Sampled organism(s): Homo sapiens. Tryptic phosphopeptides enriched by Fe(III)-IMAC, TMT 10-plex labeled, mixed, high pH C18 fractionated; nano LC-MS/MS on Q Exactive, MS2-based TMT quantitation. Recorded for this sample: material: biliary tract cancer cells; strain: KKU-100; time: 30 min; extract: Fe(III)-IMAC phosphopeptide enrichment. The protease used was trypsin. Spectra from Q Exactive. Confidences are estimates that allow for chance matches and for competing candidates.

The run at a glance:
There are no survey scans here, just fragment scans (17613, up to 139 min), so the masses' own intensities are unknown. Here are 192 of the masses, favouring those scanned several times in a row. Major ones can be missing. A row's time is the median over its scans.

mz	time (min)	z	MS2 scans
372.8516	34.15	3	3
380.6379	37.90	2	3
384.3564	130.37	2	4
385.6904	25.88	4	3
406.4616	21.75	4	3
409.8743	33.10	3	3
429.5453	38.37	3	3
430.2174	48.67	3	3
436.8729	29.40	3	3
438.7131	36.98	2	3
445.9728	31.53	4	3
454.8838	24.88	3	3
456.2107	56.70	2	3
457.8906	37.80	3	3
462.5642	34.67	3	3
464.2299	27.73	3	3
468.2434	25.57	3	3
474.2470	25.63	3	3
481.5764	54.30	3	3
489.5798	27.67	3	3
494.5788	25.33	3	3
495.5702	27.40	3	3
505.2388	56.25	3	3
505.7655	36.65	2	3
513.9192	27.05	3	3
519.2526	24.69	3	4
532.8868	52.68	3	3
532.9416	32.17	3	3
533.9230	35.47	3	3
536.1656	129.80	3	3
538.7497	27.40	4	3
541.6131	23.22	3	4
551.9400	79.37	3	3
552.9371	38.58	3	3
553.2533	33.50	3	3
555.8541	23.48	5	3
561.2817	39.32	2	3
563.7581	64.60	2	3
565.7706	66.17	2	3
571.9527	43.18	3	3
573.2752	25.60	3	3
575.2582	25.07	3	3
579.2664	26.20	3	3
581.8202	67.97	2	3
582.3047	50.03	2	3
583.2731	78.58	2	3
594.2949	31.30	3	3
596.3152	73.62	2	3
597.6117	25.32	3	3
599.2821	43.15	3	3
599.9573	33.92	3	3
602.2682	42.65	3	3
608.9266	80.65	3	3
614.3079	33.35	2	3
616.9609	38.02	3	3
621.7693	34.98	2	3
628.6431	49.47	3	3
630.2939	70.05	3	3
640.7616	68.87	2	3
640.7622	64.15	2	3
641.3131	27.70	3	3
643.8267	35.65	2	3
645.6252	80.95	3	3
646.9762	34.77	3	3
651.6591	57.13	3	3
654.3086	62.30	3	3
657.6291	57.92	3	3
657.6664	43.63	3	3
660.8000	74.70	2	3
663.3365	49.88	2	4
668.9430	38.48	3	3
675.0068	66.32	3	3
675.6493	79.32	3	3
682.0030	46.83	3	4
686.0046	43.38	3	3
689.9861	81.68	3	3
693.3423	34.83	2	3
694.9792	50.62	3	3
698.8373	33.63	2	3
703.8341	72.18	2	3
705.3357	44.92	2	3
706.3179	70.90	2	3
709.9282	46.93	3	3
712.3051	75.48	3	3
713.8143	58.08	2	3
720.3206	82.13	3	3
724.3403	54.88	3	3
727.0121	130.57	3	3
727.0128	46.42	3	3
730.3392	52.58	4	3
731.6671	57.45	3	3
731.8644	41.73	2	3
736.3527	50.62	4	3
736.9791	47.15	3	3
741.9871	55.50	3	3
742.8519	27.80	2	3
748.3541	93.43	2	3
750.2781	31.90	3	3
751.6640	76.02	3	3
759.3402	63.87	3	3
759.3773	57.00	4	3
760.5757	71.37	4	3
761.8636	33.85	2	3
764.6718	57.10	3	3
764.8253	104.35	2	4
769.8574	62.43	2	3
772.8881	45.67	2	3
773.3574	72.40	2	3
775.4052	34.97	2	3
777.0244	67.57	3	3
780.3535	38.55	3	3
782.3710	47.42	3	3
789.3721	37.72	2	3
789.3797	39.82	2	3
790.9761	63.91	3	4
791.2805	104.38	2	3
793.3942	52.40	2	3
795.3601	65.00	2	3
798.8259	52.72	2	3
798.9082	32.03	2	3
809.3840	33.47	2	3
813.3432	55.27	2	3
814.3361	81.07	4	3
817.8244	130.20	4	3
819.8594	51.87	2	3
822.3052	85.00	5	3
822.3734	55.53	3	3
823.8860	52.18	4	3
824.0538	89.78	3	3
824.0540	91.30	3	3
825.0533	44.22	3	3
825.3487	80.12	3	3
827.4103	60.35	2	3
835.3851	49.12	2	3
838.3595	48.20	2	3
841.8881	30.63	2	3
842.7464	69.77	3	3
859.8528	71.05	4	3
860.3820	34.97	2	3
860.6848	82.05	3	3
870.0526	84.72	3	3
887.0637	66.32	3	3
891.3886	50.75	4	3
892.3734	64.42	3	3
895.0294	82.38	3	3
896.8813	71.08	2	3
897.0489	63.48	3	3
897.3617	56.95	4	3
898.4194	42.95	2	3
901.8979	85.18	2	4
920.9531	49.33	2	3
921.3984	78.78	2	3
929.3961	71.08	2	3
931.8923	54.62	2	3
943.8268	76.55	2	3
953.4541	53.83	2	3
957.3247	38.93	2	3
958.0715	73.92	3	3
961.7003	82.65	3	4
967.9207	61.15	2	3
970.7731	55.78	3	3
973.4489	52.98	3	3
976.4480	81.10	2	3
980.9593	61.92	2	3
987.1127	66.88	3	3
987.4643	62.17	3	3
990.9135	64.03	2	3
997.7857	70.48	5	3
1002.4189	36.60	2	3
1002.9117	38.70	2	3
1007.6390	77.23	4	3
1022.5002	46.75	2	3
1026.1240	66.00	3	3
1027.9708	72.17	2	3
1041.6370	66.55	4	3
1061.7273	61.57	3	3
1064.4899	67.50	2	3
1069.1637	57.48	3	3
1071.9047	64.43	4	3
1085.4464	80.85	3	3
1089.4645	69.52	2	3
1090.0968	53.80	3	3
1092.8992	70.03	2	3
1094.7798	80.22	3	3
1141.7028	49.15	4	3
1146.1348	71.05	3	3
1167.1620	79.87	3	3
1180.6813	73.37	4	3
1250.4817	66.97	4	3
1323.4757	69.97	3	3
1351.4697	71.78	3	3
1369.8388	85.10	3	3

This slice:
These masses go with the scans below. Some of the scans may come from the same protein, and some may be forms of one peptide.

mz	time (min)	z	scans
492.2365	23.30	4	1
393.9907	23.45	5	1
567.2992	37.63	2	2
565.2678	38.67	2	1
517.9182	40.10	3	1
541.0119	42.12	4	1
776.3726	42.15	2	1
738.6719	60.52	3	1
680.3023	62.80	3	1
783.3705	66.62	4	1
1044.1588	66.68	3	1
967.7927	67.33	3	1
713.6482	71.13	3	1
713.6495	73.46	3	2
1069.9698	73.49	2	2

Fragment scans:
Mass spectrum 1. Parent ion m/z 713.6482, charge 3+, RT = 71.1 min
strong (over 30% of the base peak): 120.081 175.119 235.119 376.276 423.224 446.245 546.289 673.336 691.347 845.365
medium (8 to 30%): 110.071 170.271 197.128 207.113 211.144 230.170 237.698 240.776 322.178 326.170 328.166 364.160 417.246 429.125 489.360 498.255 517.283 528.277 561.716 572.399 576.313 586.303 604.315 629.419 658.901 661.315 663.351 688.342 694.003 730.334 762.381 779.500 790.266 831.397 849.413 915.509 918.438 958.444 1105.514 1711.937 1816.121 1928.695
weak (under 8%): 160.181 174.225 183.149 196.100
Matched peaks: y1 at 175.119 | y3 at 417.246 | y4 at 546.289 | y5 at 661.315 | b2 at 446.245 | b3 at 517.283 | b4 at 604.315 | b5 at 691.347 | b6 at 762.381 | b7 at 849.413 | y4-H2O at 528.277 | y6-H3PO4 at 730.334 | y7-H3PO4 at 845.365 | y8-H3PO4 at 958.444 | y9-H3PO4 at 1105.514 | b4-H2O at 586.303 | b5-H2O at 673.336 | b7-H2O at 831.397 | b8-H2O at 918.438 | a5 at 663.351 | immonium F at 120.081 | whole tag at 230.170
Best candidate: (tmt)-TDASSASSFLDS(ph)DELER
Reliability: 99%
Could also be: none
Source protein: RNA-binding protein 39 (RBM39, Q14498)

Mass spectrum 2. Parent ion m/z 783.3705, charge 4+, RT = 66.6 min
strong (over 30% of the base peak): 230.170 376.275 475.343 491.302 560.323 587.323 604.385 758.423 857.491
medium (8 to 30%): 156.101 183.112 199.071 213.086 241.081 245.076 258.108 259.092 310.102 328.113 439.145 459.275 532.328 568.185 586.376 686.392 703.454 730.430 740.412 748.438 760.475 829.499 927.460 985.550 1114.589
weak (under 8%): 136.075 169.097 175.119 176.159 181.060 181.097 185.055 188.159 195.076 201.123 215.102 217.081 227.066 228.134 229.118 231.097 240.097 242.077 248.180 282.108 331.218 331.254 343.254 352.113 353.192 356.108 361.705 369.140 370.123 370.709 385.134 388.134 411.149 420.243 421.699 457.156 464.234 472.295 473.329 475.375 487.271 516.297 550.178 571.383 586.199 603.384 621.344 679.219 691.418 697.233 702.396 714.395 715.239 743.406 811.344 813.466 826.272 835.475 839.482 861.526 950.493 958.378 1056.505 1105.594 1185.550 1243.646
Matched peaks: y1 at 376.275 | y2 at 475.343 | y3 at 604.385 | y4 at 703.454 | y5 at 760.475 | y6 at 861.526 | y8 at 1105.594 | b1 at 331.218 | b2 at 459.275 | b3 at 560.323 | b5 at 758.423 | b6 at 857.491 | b7 at 985.550 | b8 at 1114.589 | b9 at 1243.646 | y3-H2O at 586.376 | y7-NH3++ at 487.271 | b5-H2O at 740.412 | b6-H2O at 839.482 | a3 at 532.328 | a5 at 730.430 | a6 at 829.499 | int TV-H2O at 183.112 | int TV at 201.123 | int ET-H2O at 213.086 | int VD at 215.102 | int DE-CO at 217.081 | int DE-H2O at 227.066 | int VQ at 228.134 | int EV at 229.118 | int ET at 231.097 | int QE-H2O at 240.097 | int EE-H2O at 241.081 | int DE at 245.076 | int QE at 258.108 | int EE at 259.092 | int EEE-H2O at 370.123 | int EEE at 388.134 | whole tag at 230.170
Best candidate: (tmt)-TQTPTVQEES(ph)EEEEVDETGVEVK(tmt)
Reliability: 98%
Could also be: none
Source protein: Nascent polypeptide-associated complex subunit alpha, muscle-specific form (NACA, E9PAV3) (or a close relative)

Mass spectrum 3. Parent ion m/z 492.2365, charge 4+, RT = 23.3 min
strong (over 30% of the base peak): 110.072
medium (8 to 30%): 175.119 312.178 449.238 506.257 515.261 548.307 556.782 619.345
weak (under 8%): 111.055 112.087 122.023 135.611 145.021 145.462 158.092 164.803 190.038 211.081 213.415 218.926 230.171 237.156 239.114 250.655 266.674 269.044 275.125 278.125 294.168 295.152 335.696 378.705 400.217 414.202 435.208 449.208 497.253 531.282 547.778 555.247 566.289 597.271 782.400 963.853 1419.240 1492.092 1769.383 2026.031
Matched peaks: y1 at 175.119 | y2 at 312.178 | y3 at 449.238 | y4 at 548.307 | y5 at 619.345 | y6++ at 378.705 | b2++ at 237.156 | b5++ at 449.208 | b7++ at 555.247 | y1-NH3 at 158.092 | y2-H2O at 294.168 | y2-NH3 at 295.152 | y4-NH3 at 531.282 | b4-H3PO4++ at 335.696 | b5-H3PO4++ at 400.217 | b7-H3PO4++ at 506.257 | b8-H3PO4++ at 556.782 | int TH at 239.114 | int HH at 275.125 | immonium H at 110.072 | immonium R-NH3 at 112.087 | whole tag at 230.171
Best candidate: (tmt)-SRS(ph)QEPDTHAVHHR
Reliability: 85%
Could also be: (tmt)-S(ph)RSQEPDTHAVHHR, 15%
These differ only in where the modification sits.
Source protein: Protein naked cuticle homolog 2 (NKD2, Q969F2)

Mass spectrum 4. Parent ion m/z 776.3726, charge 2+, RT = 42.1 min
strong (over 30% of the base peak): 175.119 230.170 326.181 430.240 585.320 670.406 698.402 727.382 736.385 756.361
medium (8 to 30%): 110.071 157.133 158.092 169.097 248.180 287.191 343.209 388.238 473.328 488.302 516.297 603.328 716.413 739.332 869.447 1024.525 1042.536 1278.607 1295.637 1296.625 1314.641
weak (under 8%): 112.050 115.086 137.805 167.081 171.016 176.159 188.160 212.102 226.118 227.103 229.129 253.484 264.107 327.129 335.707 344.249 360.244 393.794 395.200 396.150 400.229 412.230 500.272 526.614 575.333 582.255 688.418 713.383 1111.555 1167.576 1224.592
Matched peaks: y1 at 175.119 | y3 at 343.209 | y4 at 430.240 | y7 at 756.361 | y8 at 869.447 | b1 at 287.191 | b2 at 388.238 | b3 at 516.297 | y1-NH3 at 158.092 | y2-NH3 at 229.129 | y3-NH3 at 326.181 | y4-H2O at 412.230 | y7-NH3 at 739.332 | y11-H3PO4 at 1167.576 | b4-H3PO4 at 585.320 | b5-H3PO4 at 698.402 | b8-H3PO4 at 1024.525 | b9-H3PO4 at 1111.555 | a2 at 360.244 | a3 at 488.302 | precursor-H3PO4++ at 727.382 | int PA at 169.097 | int PN at 212.102 | int PND at 327.129 | int PNDSPA at 582.255 | whole tag at 230.170
Best candidate: (tmt)-GTQS(ph)IPNDSPAR
Reliability: 98%
Could also be: none
Source protein: Coordinator of PRMT5 and differentiation stimulator (COPRS, Q9NQ92)

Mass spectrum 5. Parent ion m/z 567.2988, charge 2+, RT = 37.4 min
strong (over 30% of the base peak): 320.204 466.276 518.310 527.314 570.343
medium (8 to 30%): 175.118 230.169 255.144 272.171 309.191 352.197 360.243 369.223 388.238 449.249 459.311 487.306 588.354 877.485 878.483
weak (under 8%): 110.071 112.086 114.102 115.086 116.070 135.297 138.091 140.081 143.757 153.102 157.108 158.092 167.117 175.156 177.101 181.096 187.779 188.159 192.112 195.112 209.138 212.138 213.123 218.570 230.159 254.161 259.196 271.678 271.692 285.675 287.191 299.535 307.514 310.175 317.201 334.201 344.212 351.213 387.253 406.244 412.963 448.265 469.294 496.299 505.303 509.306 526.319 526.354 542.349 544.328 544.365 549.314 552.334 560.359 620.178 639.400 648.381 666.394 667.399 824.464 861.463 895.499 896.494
Matched peaks: y1 at 175.118 | y2 at 272.171 | y3 at 369.223 | y4 at 466.276 | b1 at 287.191 | b2 at 388.238 | b3 at 487.306 | y1-H2O at 157.108 | y1-NH3 at 158.092 | y2-H2O at 254.161 | y2-NH3 at 255.144 | y3-H2O at 351.213 | y3-NH3 at 352.197 | y4-H2O at 448.265 | y4-NH3 at 449.249 | y5-H3PO4 at 549.314 | y6-H3PO4 at 648.381 | b3-H2O at 469.294 | b4-H3PO4 at 570.343 | b5-H3PO4 at 667.399 | a1 at 259.196 | a2 at 360.243 | a3 at 459.311 | precursor-H3PO4++ at 518.310 | int PP-CO at 167.117 | int PP at 195.112 | immonium R-NH3 at 112.086 | whole tag at 230.169
Best candidate: (tmt)-GTVT(ph)PPPR
Reliability: 99%
Could also be: none
Source protein: Tyrosine-protein kinase ABL1 (ABL1, P00519)

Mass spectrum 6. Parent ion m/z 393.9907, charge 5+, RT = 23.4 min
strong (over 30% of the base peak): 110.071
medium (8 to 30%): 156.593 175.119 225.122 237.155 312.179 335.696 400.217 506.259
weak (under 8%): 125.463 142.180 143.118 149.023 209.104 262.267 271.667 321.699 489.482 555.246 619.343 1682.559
Same neutral mass as scan 3, at another charge and at about the same time. Recurring here: scan 3's b2++, b7++, y1, y2 and y5.
Matched peaks: y1 at 175.119 | y2 at 312.179 | y2++ at 156.593 | y3++ at 225.122 | y5 at 619.343 | b2++ at 237.155 | b7++ at 555.246 | b3-H3PO4++ at 271.667 | b4-H3PO4++ at 335.696 | b5-H3PO4++ at 400.217 | b7-H3PO4++ at 506.259 | int HA at 209.104 | immonium H at 110.071
Best candidate: (tmt)-SRS(ph)QEPDTHAVHHR
Reliability: 85%
Could also be: (tmt)-S(ph)RSQEPDTHAVHHR, 15%
These differ only in where the modification sits.
Source protein: Protein naked cuticle homolog 2 (NKD2, Q969F2)

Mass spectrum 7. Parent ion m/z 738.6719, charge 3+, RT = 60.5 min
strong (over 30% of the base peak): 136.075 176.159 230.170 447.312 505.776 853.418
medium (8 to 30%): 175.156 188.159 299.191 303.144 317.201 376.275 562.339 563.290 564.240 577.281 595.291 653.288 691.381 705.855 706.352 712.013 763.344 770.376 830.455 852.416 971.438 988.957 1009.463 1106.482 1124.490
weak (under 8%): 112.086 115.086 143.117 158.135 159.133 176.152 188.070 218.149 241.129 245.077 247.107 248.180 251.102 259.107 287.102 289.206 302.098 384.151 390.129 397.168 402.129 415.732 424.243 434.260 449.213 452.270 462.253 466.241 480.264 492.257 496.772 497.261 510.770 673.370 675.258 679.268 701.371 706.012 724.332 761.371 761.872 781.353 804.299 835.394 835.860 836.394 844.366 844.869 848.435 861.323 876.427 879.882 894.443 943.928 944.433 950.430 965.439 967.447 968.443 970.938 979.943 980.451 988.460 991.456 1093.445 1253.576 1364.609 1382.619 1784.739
Matched peaks: y1 at 376.275 | y2 at 447.312 | y3 at 562.339 | y4 at 691.381 | y5++ at 424.243 | y6++ at 505.776 | y7++ at 563.290 | y10++ at 705.855 | y11++ at 770.376 | b1 at 397.168 | b3 at 675.258 | b4 at 804.299 | b5 at 861.323 | y4-H2O at 673.370 | y5-NH3 at 830.455 | y5-NH3++ at 415.732 | y6-H2O++ at 496.772 | y6-NH3++ at 497.261 | y11-H2O++ at 761.371 | b2-H3PO4 at 462.253 | b3-H3PO4 at 577.281 | b5-H3PO4 at 763.344 | b6-H3PO4 at 876.427 | b7-H3PO4 at 991.456 | b8-H3PO4 at 1106.482 | precursor-H3PO4+++ at 706.012 | int DE at 245.077 | int DEG at 302.098 | int YRE at 449.213 | int DYRE at 564.240 | immonium R-NH3 at 112.086 | immonium Y at 136.075 | whole tag at 230.170 | precursor-H3PO4+++ 13C at 706.352 | y11-H2O++ 13C at 761.872
Best candidate: (tmt)-S(ph)YDEGLDDYREDAK(tmt)
Reliability: 99%
Could also be: none
Source protein: Rho GTPase-activating protein 21 (ARHGAP21, Q5T5U3)

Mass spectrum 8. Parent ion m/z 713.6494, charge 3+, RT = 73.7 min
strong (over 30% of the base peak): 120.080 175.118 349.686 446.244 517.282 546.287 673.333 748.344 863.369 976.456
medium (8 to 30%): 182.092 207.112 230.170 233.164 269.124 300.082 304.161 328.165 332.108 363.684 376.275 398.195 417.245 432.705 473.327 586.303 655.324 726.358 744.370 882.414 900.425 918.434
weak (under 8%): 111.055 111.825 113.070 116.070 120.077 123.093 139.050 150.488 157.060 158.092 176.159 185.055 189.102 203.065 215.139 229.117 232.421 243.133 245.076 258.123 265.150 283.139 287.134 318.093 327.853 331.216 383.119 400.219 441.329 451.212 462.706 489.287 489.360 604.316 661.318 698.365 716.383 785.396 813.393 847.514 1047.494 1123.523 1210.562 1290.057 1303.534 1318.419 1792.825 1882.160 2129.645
The same precursor as scan 1, but 3 min later. A modification may sit on another residue here, which would move the fragments between the two sites. The peaks in common include that scan's b2, b3, b4, y1, y3, y4 and y5.
Matched peaks: y1 at 175.118 | y2 at 304.161 | y3 at 417.245 | y4 at 546.287 | y5 at 661.318 | y6 at 748.344 | y7 at 863.369 | y8 at 976.456 | y9 at 1123.523 | y10 at 1210.562 | b1 at 331.216 | b2 at 446.244 | b3 at 517.282 | b4 at 604.316 | y1-NH3 at 158.092 | y2-NH3 at 287.134 | y3-NH3 at 400.219 | b4-H2O at 586.303 | b5-H3PO4 at 673.333 | b6-H3PO4 at 744.370 | b8-H3PO4 at 918.434 | a3 at 489.287 | int DS-H2O at 185.055 | int DS at 203.065 | int EL-CO at 215.139 | int LD at 229.117 | int EL at 243.133 | int DE at 245.076 | int DSD-H2O at 300.082 | int DSD at 318.093 | int SDE at 332.108 | immonium F at 120.080 | whole tag at 230.170
Best candidate: (tmt)-TDASS(ph)ASSFLDSDELER
Reliability: 65%
Could also be: (tmt)-TDASSAS(ph)SFLDSDELER, 25%
These differ only in where the modification sits.
Source protein: RNA-binding protein 39 (RBM39, Q14498)

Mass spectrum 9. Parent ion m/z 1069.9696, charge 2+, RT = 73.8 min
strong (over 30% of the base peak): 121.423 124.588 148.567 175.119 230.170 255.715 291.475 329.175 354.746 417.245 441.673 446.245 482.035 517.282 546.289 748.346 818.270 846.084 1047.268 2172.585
Matched peaks: y1 at 175.119 | y3 at 417.245 | y4 at 546.289 | y6 at 748.346 | b2 at 446.245 | b3 at 517.282 | whole tag at 230.170
Best candidate: (tmt)-TDASS(ph)ASSFLDSDELER
Reliability: 35%
Could also be: (tmt)-TDAS(ph)SASSFLDSDELER, 30%; (tmt)-TDASSAS(ph)SFLDSDELER, 15%; (tmt)-TDASSASS(ph)FLDSDELER, 10%
These differ only in where the modification sits.
Source protein: RNA-binding protein 39 (RBM39, Q14498)

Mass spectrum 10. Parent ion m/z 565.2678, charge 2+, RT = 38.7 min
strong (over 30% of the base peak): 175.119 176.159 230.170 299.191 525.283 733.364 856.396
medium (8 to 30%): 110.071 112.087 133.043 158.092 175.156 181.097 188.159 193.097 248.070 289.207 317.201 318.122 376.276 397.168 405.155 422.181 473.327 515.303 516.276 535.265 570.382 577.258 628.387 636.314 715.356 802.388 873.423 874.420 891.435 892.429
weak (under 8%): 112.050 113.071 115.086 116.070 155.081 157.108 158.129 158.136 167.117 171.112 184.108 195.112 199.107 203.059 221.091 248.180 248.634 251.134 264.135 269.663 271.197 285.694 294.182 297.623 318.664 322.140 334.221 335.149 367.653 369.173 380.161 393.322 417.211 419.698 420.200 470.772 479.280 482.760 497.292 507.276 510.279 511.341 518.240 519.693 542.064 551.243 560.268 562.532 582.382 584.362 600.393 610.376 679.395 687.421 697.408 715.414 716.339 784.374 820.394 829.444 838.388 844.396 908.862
Matched peaks: y1 at 175.119 | y2 at 335.149 | y3 at 422.181 | y4 at 535.265 | y5 at 636.314 | y6 at 733.364 | b1 at 397.168 | y1-H2O at 157.108 | y1-NH3 at 158.092 | y2-NH3 at 318.122 | y3-NH3 at 405.155 | y4-NH3 at 518.240 | y6-H2O at 715.356 | y6-NH3 at 716.339 | b3-H3PO4 at 497.292 | b3-H2O at 577.258 | b4-H3PO4 at 610.376 | b5-H3PO4 at 697.408 | a1 at 369.173 | precursor-H3PO4++ at 516.276 | immonium R-NH3 at 112.087 | immonium C(cam) at 133.043 | whole tag at 230.170
Best candidate: (tmt)-S(ph)PTLSC(cam)R
Reliability: 99%
Could also be: none
Source protein: Rho GTPase-activating protein 21 (ARHGAP21, Q5T5U3)

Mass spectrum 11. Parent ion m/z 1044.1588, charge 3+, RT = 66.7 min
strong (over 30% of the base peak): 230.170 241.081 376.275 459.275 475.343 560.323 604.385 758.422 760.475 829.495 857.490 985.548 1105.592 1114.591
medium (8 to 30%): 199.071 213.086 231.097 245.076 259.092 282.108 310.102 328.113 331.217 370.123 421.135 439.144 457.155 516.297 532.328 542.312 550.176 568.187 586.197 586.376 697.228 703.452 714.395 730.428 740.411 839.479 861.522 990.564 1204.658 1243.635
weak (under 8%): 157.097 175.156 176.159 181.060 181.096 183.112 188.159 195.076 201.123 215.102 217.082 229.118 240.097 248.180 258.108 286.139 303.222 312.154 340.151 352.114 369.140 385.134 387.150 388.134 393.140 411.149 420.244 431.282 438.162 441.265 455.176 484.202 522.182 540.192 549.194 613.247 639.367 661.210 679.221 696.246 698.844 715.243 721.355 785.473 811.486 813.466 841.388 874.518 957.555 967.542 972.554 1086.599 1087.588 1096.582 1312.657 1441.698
Same neutral mass as scan 2, at another charge and at about the same time. Shared peaks include that scan's b9, y1, y2, y3, y4, y5, y6 and y8.
Matched peaks: y1 at 376.275 | y2 at 475.343 | y3 at 604.385 | y4 at 703.452 | y5 at 760.475 | y6 at 861.522 | y7 at 990.564 | y8 at 1105.592 | y9 at 1204.658 | b1 at 331.217 | b2 at 459.275 | b3 at 560.323 | b5 at 758.422 | b6 at 857.490 | b7 at 985.548 | b8 at 1114.591 | b9 at 1243.635 | y3-H2O at 586.376 | y7-H2O at 972.554 | y8-H2O at 1087.588 | b2-H2O at 441.265 | b3-H2O at 542.312 | b4-H2O at 639.367 | b5-H2O at 740.411 | b6-H2O at 839.479 | b7-H2O at 967.542 | b8-H2O at 1096.582 | b10-H3PO4 at 1312.657 | b11-H3PO4 at 1441.698 | a1 at 303.222 | a2 at 431.282 | a3 at 532.328 | a5 at 730.428 | a6 at 829.495 | a7 at 957.555 | a8 at 1086.599 | int GV at 157.097 | int TV-H2O at 183.112 | int TV at 201.123 | int ET-H2O at 213.086 | int VD at 215.102 | int DE-CO at 217.082 | int EV at 229.118 | int ET at 231.097 | int QE-H2O at 240.097 | int EE-H2O at 241.081 | int DE at 245.076 | int QE at 258.108 | int EE at 259.092 | int GVE at 286.139 | int QEE-H2O at 369.140 | int EEE-H2O at 370.123 | int QEE at 387.150 | int EEE at 388.134 | whole tag at 230.170
Best candidate: (tmt)-TQTPTVQEES(ph)EEEEVDETGVEVK(tmt)
Reliability: 99%
Could also be: none
Source protein: Nascent polypeptide-associated complex subunit alpha, muscle-specific form (NACA, E9PAV3) (or a close relative)

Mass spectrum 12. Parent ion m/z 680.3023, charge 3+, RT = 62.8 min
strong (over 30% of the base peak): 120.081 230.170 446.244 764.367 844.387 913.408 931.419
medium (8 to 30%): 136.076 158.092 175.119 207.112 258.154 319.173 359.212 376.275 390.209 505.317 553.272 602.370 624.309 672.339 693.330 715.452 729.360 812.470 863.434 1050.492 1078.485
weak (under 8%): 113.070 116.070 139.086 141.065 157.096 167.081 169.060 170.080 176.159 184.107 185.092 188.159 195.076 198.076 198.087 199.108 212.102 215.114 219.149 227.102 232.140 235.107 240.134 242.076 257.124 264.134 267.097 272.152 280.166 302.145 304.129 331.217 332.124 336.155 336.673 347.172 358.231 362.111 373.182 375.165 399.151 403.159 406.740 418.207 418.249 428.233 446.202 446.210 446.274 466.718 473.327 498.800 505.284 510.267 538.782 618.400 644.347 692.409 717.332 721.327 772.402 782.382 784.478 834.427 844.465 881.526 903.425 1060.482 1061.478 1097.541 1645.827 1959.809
Matched peaks: y1 at 175.119 | y2 at 232.140 | y3 at 319.173 | y4 at 390.209 | y5 at 553.272 | y6 at 624.309 | b1 at 359.212 | b2 at 446.244 | b4 at 672.339 | b5 at 729.360 | b6 at 844.387 | b7 at 931.419 | b8 at 1078.485 | y1-NH3 at 158.092 | y2-NH3 at 215.114 | y3-NH3 at 302.145 | y4-NH3 at 373.182 | y7-H3PO4 at 693.330 | y7-H3PO4++ at 347.172 | y8-H3PO4 at 764.367 | y9-H3PO4 at 863.434 | y11-H3PO4 at 1097.541 | b2-H2O at 428.233 | b7-H2O at 913.408 | b8-H2O at 1060.482 | a1 at 331.217 | a2 at 418.249 | a4 at 644.347 | a7 at 903.425 | a8 at 1050.492 | int SP-CO at 157.096 | int SP-H2O at 167.081 | int SP at 185.092 | int PE-CO at 199.108 | int SF-CO at 207.112 | int PE at 227.102 | int SF at 235.107 | int PEGD at 399.151 | immonium F at 120.081 | immonium Y at 136.076 | whole tag at 230.170 | b8-H2O 13C at 1061.478
Best candidate: (tmt)-ESPEGDSFVAS(ph)AYASGR
Reliability: 99%
Could also be: none
Source protein: Protein naked cuticle homolog 2 (NKD2, Q969F2)

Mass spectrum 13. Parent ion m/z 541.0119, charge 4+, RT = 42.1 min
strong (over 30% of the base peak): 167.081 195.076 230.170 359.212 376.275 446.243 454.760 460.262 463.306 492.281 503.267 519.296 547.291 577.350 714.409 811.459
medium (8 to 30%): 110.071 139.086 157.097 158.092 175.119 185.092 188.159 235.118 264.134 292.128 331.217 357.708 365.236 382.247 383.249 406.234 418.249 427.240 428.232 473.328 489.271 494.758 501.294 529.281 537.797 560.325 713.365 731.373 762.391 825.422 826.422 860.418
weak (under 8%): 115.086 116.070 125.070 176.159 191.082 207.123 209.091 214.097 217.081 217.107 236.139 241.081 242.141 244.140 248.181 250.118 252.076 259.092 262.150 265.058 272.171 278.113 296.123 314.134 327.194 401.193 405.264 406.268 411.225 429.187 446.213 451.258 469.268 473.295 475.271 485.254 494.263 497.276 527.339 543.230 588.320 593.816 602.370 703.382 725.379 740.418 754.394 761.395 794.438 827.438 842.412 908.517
Matched peaks: y1 at 376.275 | y2 at 463.306 | y3 at 577.350 | y4 at 714.409 | y4++ at 357.708 | y5 at 811.459 | y5++ at 406.234 | y6 at 908.517 | y6++ at 454.760 | b1 at 359.212 | b2 at 446.243 | b3 at 547.291 | b5 at 731.373 | b6 at 860.418 | y3-NH3 at 560.325 | y5-NH3 at 794.438 | y7-H3PO4++ at 489.271 | y8-H3PO4++ at 537.797 | b2-H2O at 428.232 | b3-H2O at 529.281 | b5-H2O at 713.365 | b6-H2O at 842.412 | a1 at 331.217 | a2 at 418.249 | a3 at 519.296 | a5 at 703.382 | int PS-CO at 157.097 | int PS-H2O at 167.081 | int PS at 185.092 | int PH-CO at 207.123 | int SE at 217.081 | int PH at 235.118 | int EE-H2O at 241.081 | int EE at 259.092 | int PS(ph) at 265.058 | int PSE-H2O at 296.123 | int PSE at 314.134 | int PPHN at 446.213 | immonium H at 110.071 | whole tag at 230.170
Best candidate: (tmt)-ESTPSEEPS(ph)PPHNSK(tmt)
Reliability: 99%
Could also be: none
Source protein: Rho GTPase-activating protein 21 (ARHGAP21, Q5T5U3)

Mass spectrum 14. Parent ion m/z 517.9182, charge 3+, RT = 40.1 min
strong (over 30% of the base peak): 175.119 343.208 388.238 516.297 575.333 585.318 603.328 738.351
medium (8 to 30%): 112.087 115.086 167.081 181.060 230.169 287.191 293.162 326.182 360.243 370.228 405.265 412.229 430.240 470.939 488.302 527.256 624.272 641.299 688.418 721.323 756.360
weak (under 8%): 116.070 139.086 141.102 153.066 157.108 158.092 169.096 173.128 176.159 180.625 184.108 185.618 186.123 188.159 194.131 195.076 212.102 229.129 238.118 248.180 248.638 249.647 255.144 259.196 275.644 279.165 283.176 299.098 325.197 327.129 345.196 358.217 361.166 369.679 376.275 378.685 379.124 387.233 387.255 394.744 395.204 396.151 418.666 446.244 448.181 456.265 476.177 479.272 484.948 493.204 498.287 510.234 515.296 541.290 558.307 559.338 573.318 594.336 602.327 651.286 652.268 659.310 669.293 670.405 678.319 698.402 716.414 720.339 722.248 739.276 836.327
The same neutral mass as scan 4, in a different charge state, but 2 min earlier. A modification may sit on another residue here, which would move the fragments between the two sites. Recurring here: scan 4's b1, b2, b3, y1 and y3.
Matched peaks: y1 at 175.119 | y3 at 343.208 | y6 at 739.276 | y7 at 836.327 | y7++ at 418.666 | b1 at 287.191 | b2 at 388.238 | b3 at 516.297 | b4 at 603.328 | b5 at 716.414 | y1-H2O at 157.108 | y1-NH3 at 158.092 | y2-NH3 at 229.129 | y3-H2O at 325.197 | y3-NH3 at 326.182 | y4-H3PO4 at 412.229 | y5-H3PO4 at 527.256 | y6-H3PO4 at 641.299 | y6-NH3 at 722.248 | y7-H3PO4 at 738.351 | y7-H3PO4++ at 369.679 | y11-H2O++ at 624.272 | b2-H2O at 370.228 | b3-H2O at 498.287 | b4-H2O at 585.318 | b5-H2O at 698.402 | a1 at 259.196 | a2 at 360.243 | a3 at 488.302 | a4 at 575.333 | a5 at 688.418 | int PA-CO at 141.102 | int PA at 169.096 | int PN-CO at 184.108 | int PN at 212.102 | int PND at 327.129 | immonium R-NH3 at 112.087 | whole tag at 230.169
Best candidate: (tmt)-GTQSIPNDS(ph)PAR
Reliability: 99%
Could also be: none
Source protein: Coordinator of PRMT5 and differentiation stimulator (COPRS, Q9NQ92)

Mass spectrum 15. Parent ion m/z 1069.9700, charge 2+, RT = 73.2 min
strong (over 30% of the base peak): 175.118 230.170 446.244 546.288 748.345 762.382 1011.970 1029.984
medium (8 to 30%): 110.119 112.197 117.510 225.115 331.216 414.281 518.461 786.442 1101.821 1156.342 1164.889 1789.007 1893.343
The same neutral mass as scan 1, in a different charge state, but 2 min later. A modification may sit on another residue here, which would move the fragments between the two sites. Shared peaks include that scan's b2, b6, y1 and y4.
Matched peaks: y1 at 175.118 | y4 at 546.288 | y6 at 748.345 | b1 at 331.216 | b2 at 446.244 | b6 at 762.382 | whole tag at 230.170
Best candidate: (tmt)-TDASSASS(ph)FLDSDELER
Reliability: 55%
Could also be: (tmt)-TDASSAS(ph)SFLDSDELER, 25%
These differ only in where the modification sits.
Source protein: RNA-binding protein 39 (RBM39, Q14498), if the peptide is right

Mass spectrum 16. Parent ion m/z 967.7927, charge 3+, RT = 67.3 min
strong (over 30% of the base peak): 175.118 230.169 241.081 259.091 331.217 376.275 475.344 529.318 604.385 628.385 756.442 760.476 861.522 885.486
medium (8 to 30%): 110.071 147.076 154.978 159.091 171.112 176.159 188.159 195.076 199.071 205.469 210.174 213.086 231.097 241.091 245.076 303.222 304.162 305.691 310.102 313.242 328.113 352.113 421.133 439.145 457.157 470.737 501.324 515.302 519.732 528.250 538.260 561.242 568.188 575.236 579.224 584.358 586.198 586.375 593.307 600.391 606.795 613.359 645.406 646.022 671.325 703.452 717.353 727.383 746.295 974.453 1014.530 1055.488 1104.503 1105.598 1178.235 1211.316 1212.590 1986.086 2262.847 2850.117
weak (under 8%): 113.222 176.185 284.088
Against scan 2, the neutral mass is about 229.10 Da lighter. The peaks in common include that scan's b1, y1, y2, y3, y4, y5, y6 and y8. Moved by the same mass: scan 2's b5 to 529.318 (b3 here), b6 to 628.385 (b4 here), b7 to 756.442 (b5 here), b8 to 885.486 (b6 here), b9 to 1014.530 (b7 here).
Matched peaks: y1 at 376.275 | y2 at 475.344 | y3 at 604.385 | y4 at 703.452 | y5 at 760.476 | y6 at 861.522 | y8 at 1105.598 | b1 at 331.217 | b3 at 529.318 | b4 at 628.385 | b5 at 756.442 | b6 at 885.486 | b7 at 1014.530 | y3-H2O at 586.375 | b9-H3PO4 at 1212.590 | a1 at 303.222 | a3 at 501.324 | a4 at 600.391 | int ET-H2O at 213.086 | int ET at 231.097 | int EE-H2O at 241.081 | int DE at 245.076 | int EE at 259.091 | whole tag at 230.169
Best candidate: (tmt)-TPTVQEES(ph)EEEEVDETGVEVK(tmt)
Reliability: 99%
Could also be: none
Source protein: Nascent polypeptide-associated complex subunit alpha, muscle-specific form (NACA, E9PAV3) (or a close relative)

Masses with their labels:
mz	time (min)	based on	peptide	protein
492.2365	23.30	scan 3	(tmt)-SRS(ph)QEPDTHAVHHR (site uncertain)	NKD2
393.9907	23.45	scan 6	(tmt)-SRS(ph)QEPDTHAVHHR (site uncertain)	NKD2
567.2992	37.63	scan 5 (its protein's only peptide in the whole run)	(tmt)-GTVT(ph)PPPR	ABL1 (rests on one peptide)
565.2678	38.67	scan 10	(tmt)-S(ph)PTLSC(cam)R	ARHGAP21
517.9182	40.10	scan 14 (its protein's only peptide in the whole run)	(tmt)-GTQSIPNDS(ph)PAR	COPRS (rests on one peptide)
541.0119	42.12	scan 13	(tmt)-ESTPSEEPS(ph)PPHNSK(tmt)	ARHGAP21
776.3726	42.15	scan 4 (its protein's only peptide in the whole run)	(tmt)-GTQS(ph)IPNDSPAR	COPRS (rests on one peptide)
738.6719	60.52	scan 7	(tmt)-S(ph)YDEGLDDYREDAK(tmt)	ARHGAP21
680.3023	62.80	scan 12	(tmt)-ESPEGDSFVAS(ph)AYASGR	NKD2
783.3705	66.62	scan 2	(tmt)-TQTPTVQEES(ph)EEEEVDETGVEVK(tmt)	NACA (or a close relative)
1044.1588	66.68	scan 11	(tmt)-TQTPTVQEES(ph)EEEEVDETGVEVK(tmt)	NACA (or a close relative)
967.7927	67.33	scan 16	(tmt)-TPTVQEES(ph)EEEEVDETGVEVK(tmt)	NACA (or a close relative)
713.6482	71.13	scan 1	(tmt)-TDASSASSFLDS(ph)DELER	RBM39
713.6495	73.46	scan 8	(tmt)-TDASS(ph)ASSFLDSDELER (site uncertain)	RBM39
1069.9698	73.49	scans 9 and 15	(tmt)-TDASSASS(ph)FLDSDELER (uncertain)	RBM39, if the peptide is right

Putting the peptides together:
- Scans 2, 11 and 16: 2 peptides of Nascent polypeptide-associated complex subunit alpha, muscle-specific form (NACA, E9PAV3). These scans cover residues 2020-2042 of its 2078 residues. Each could also come from a close relative.
- Scans 3, 6 and 12: 2 peptides of Protein naked cuticle homolog 2 (NKD2, Q969F2). These scans cover residues 17-33 and 284-297 of its 451 residues.
- Scans 7, 10 and 13: 3 peptides of Rho GTPase-activating protein 21 (ARHGAP21, Q5T5U3). These scans cover residues 881-894, 1496-1510 and 1514-1520 of its 1958 residues.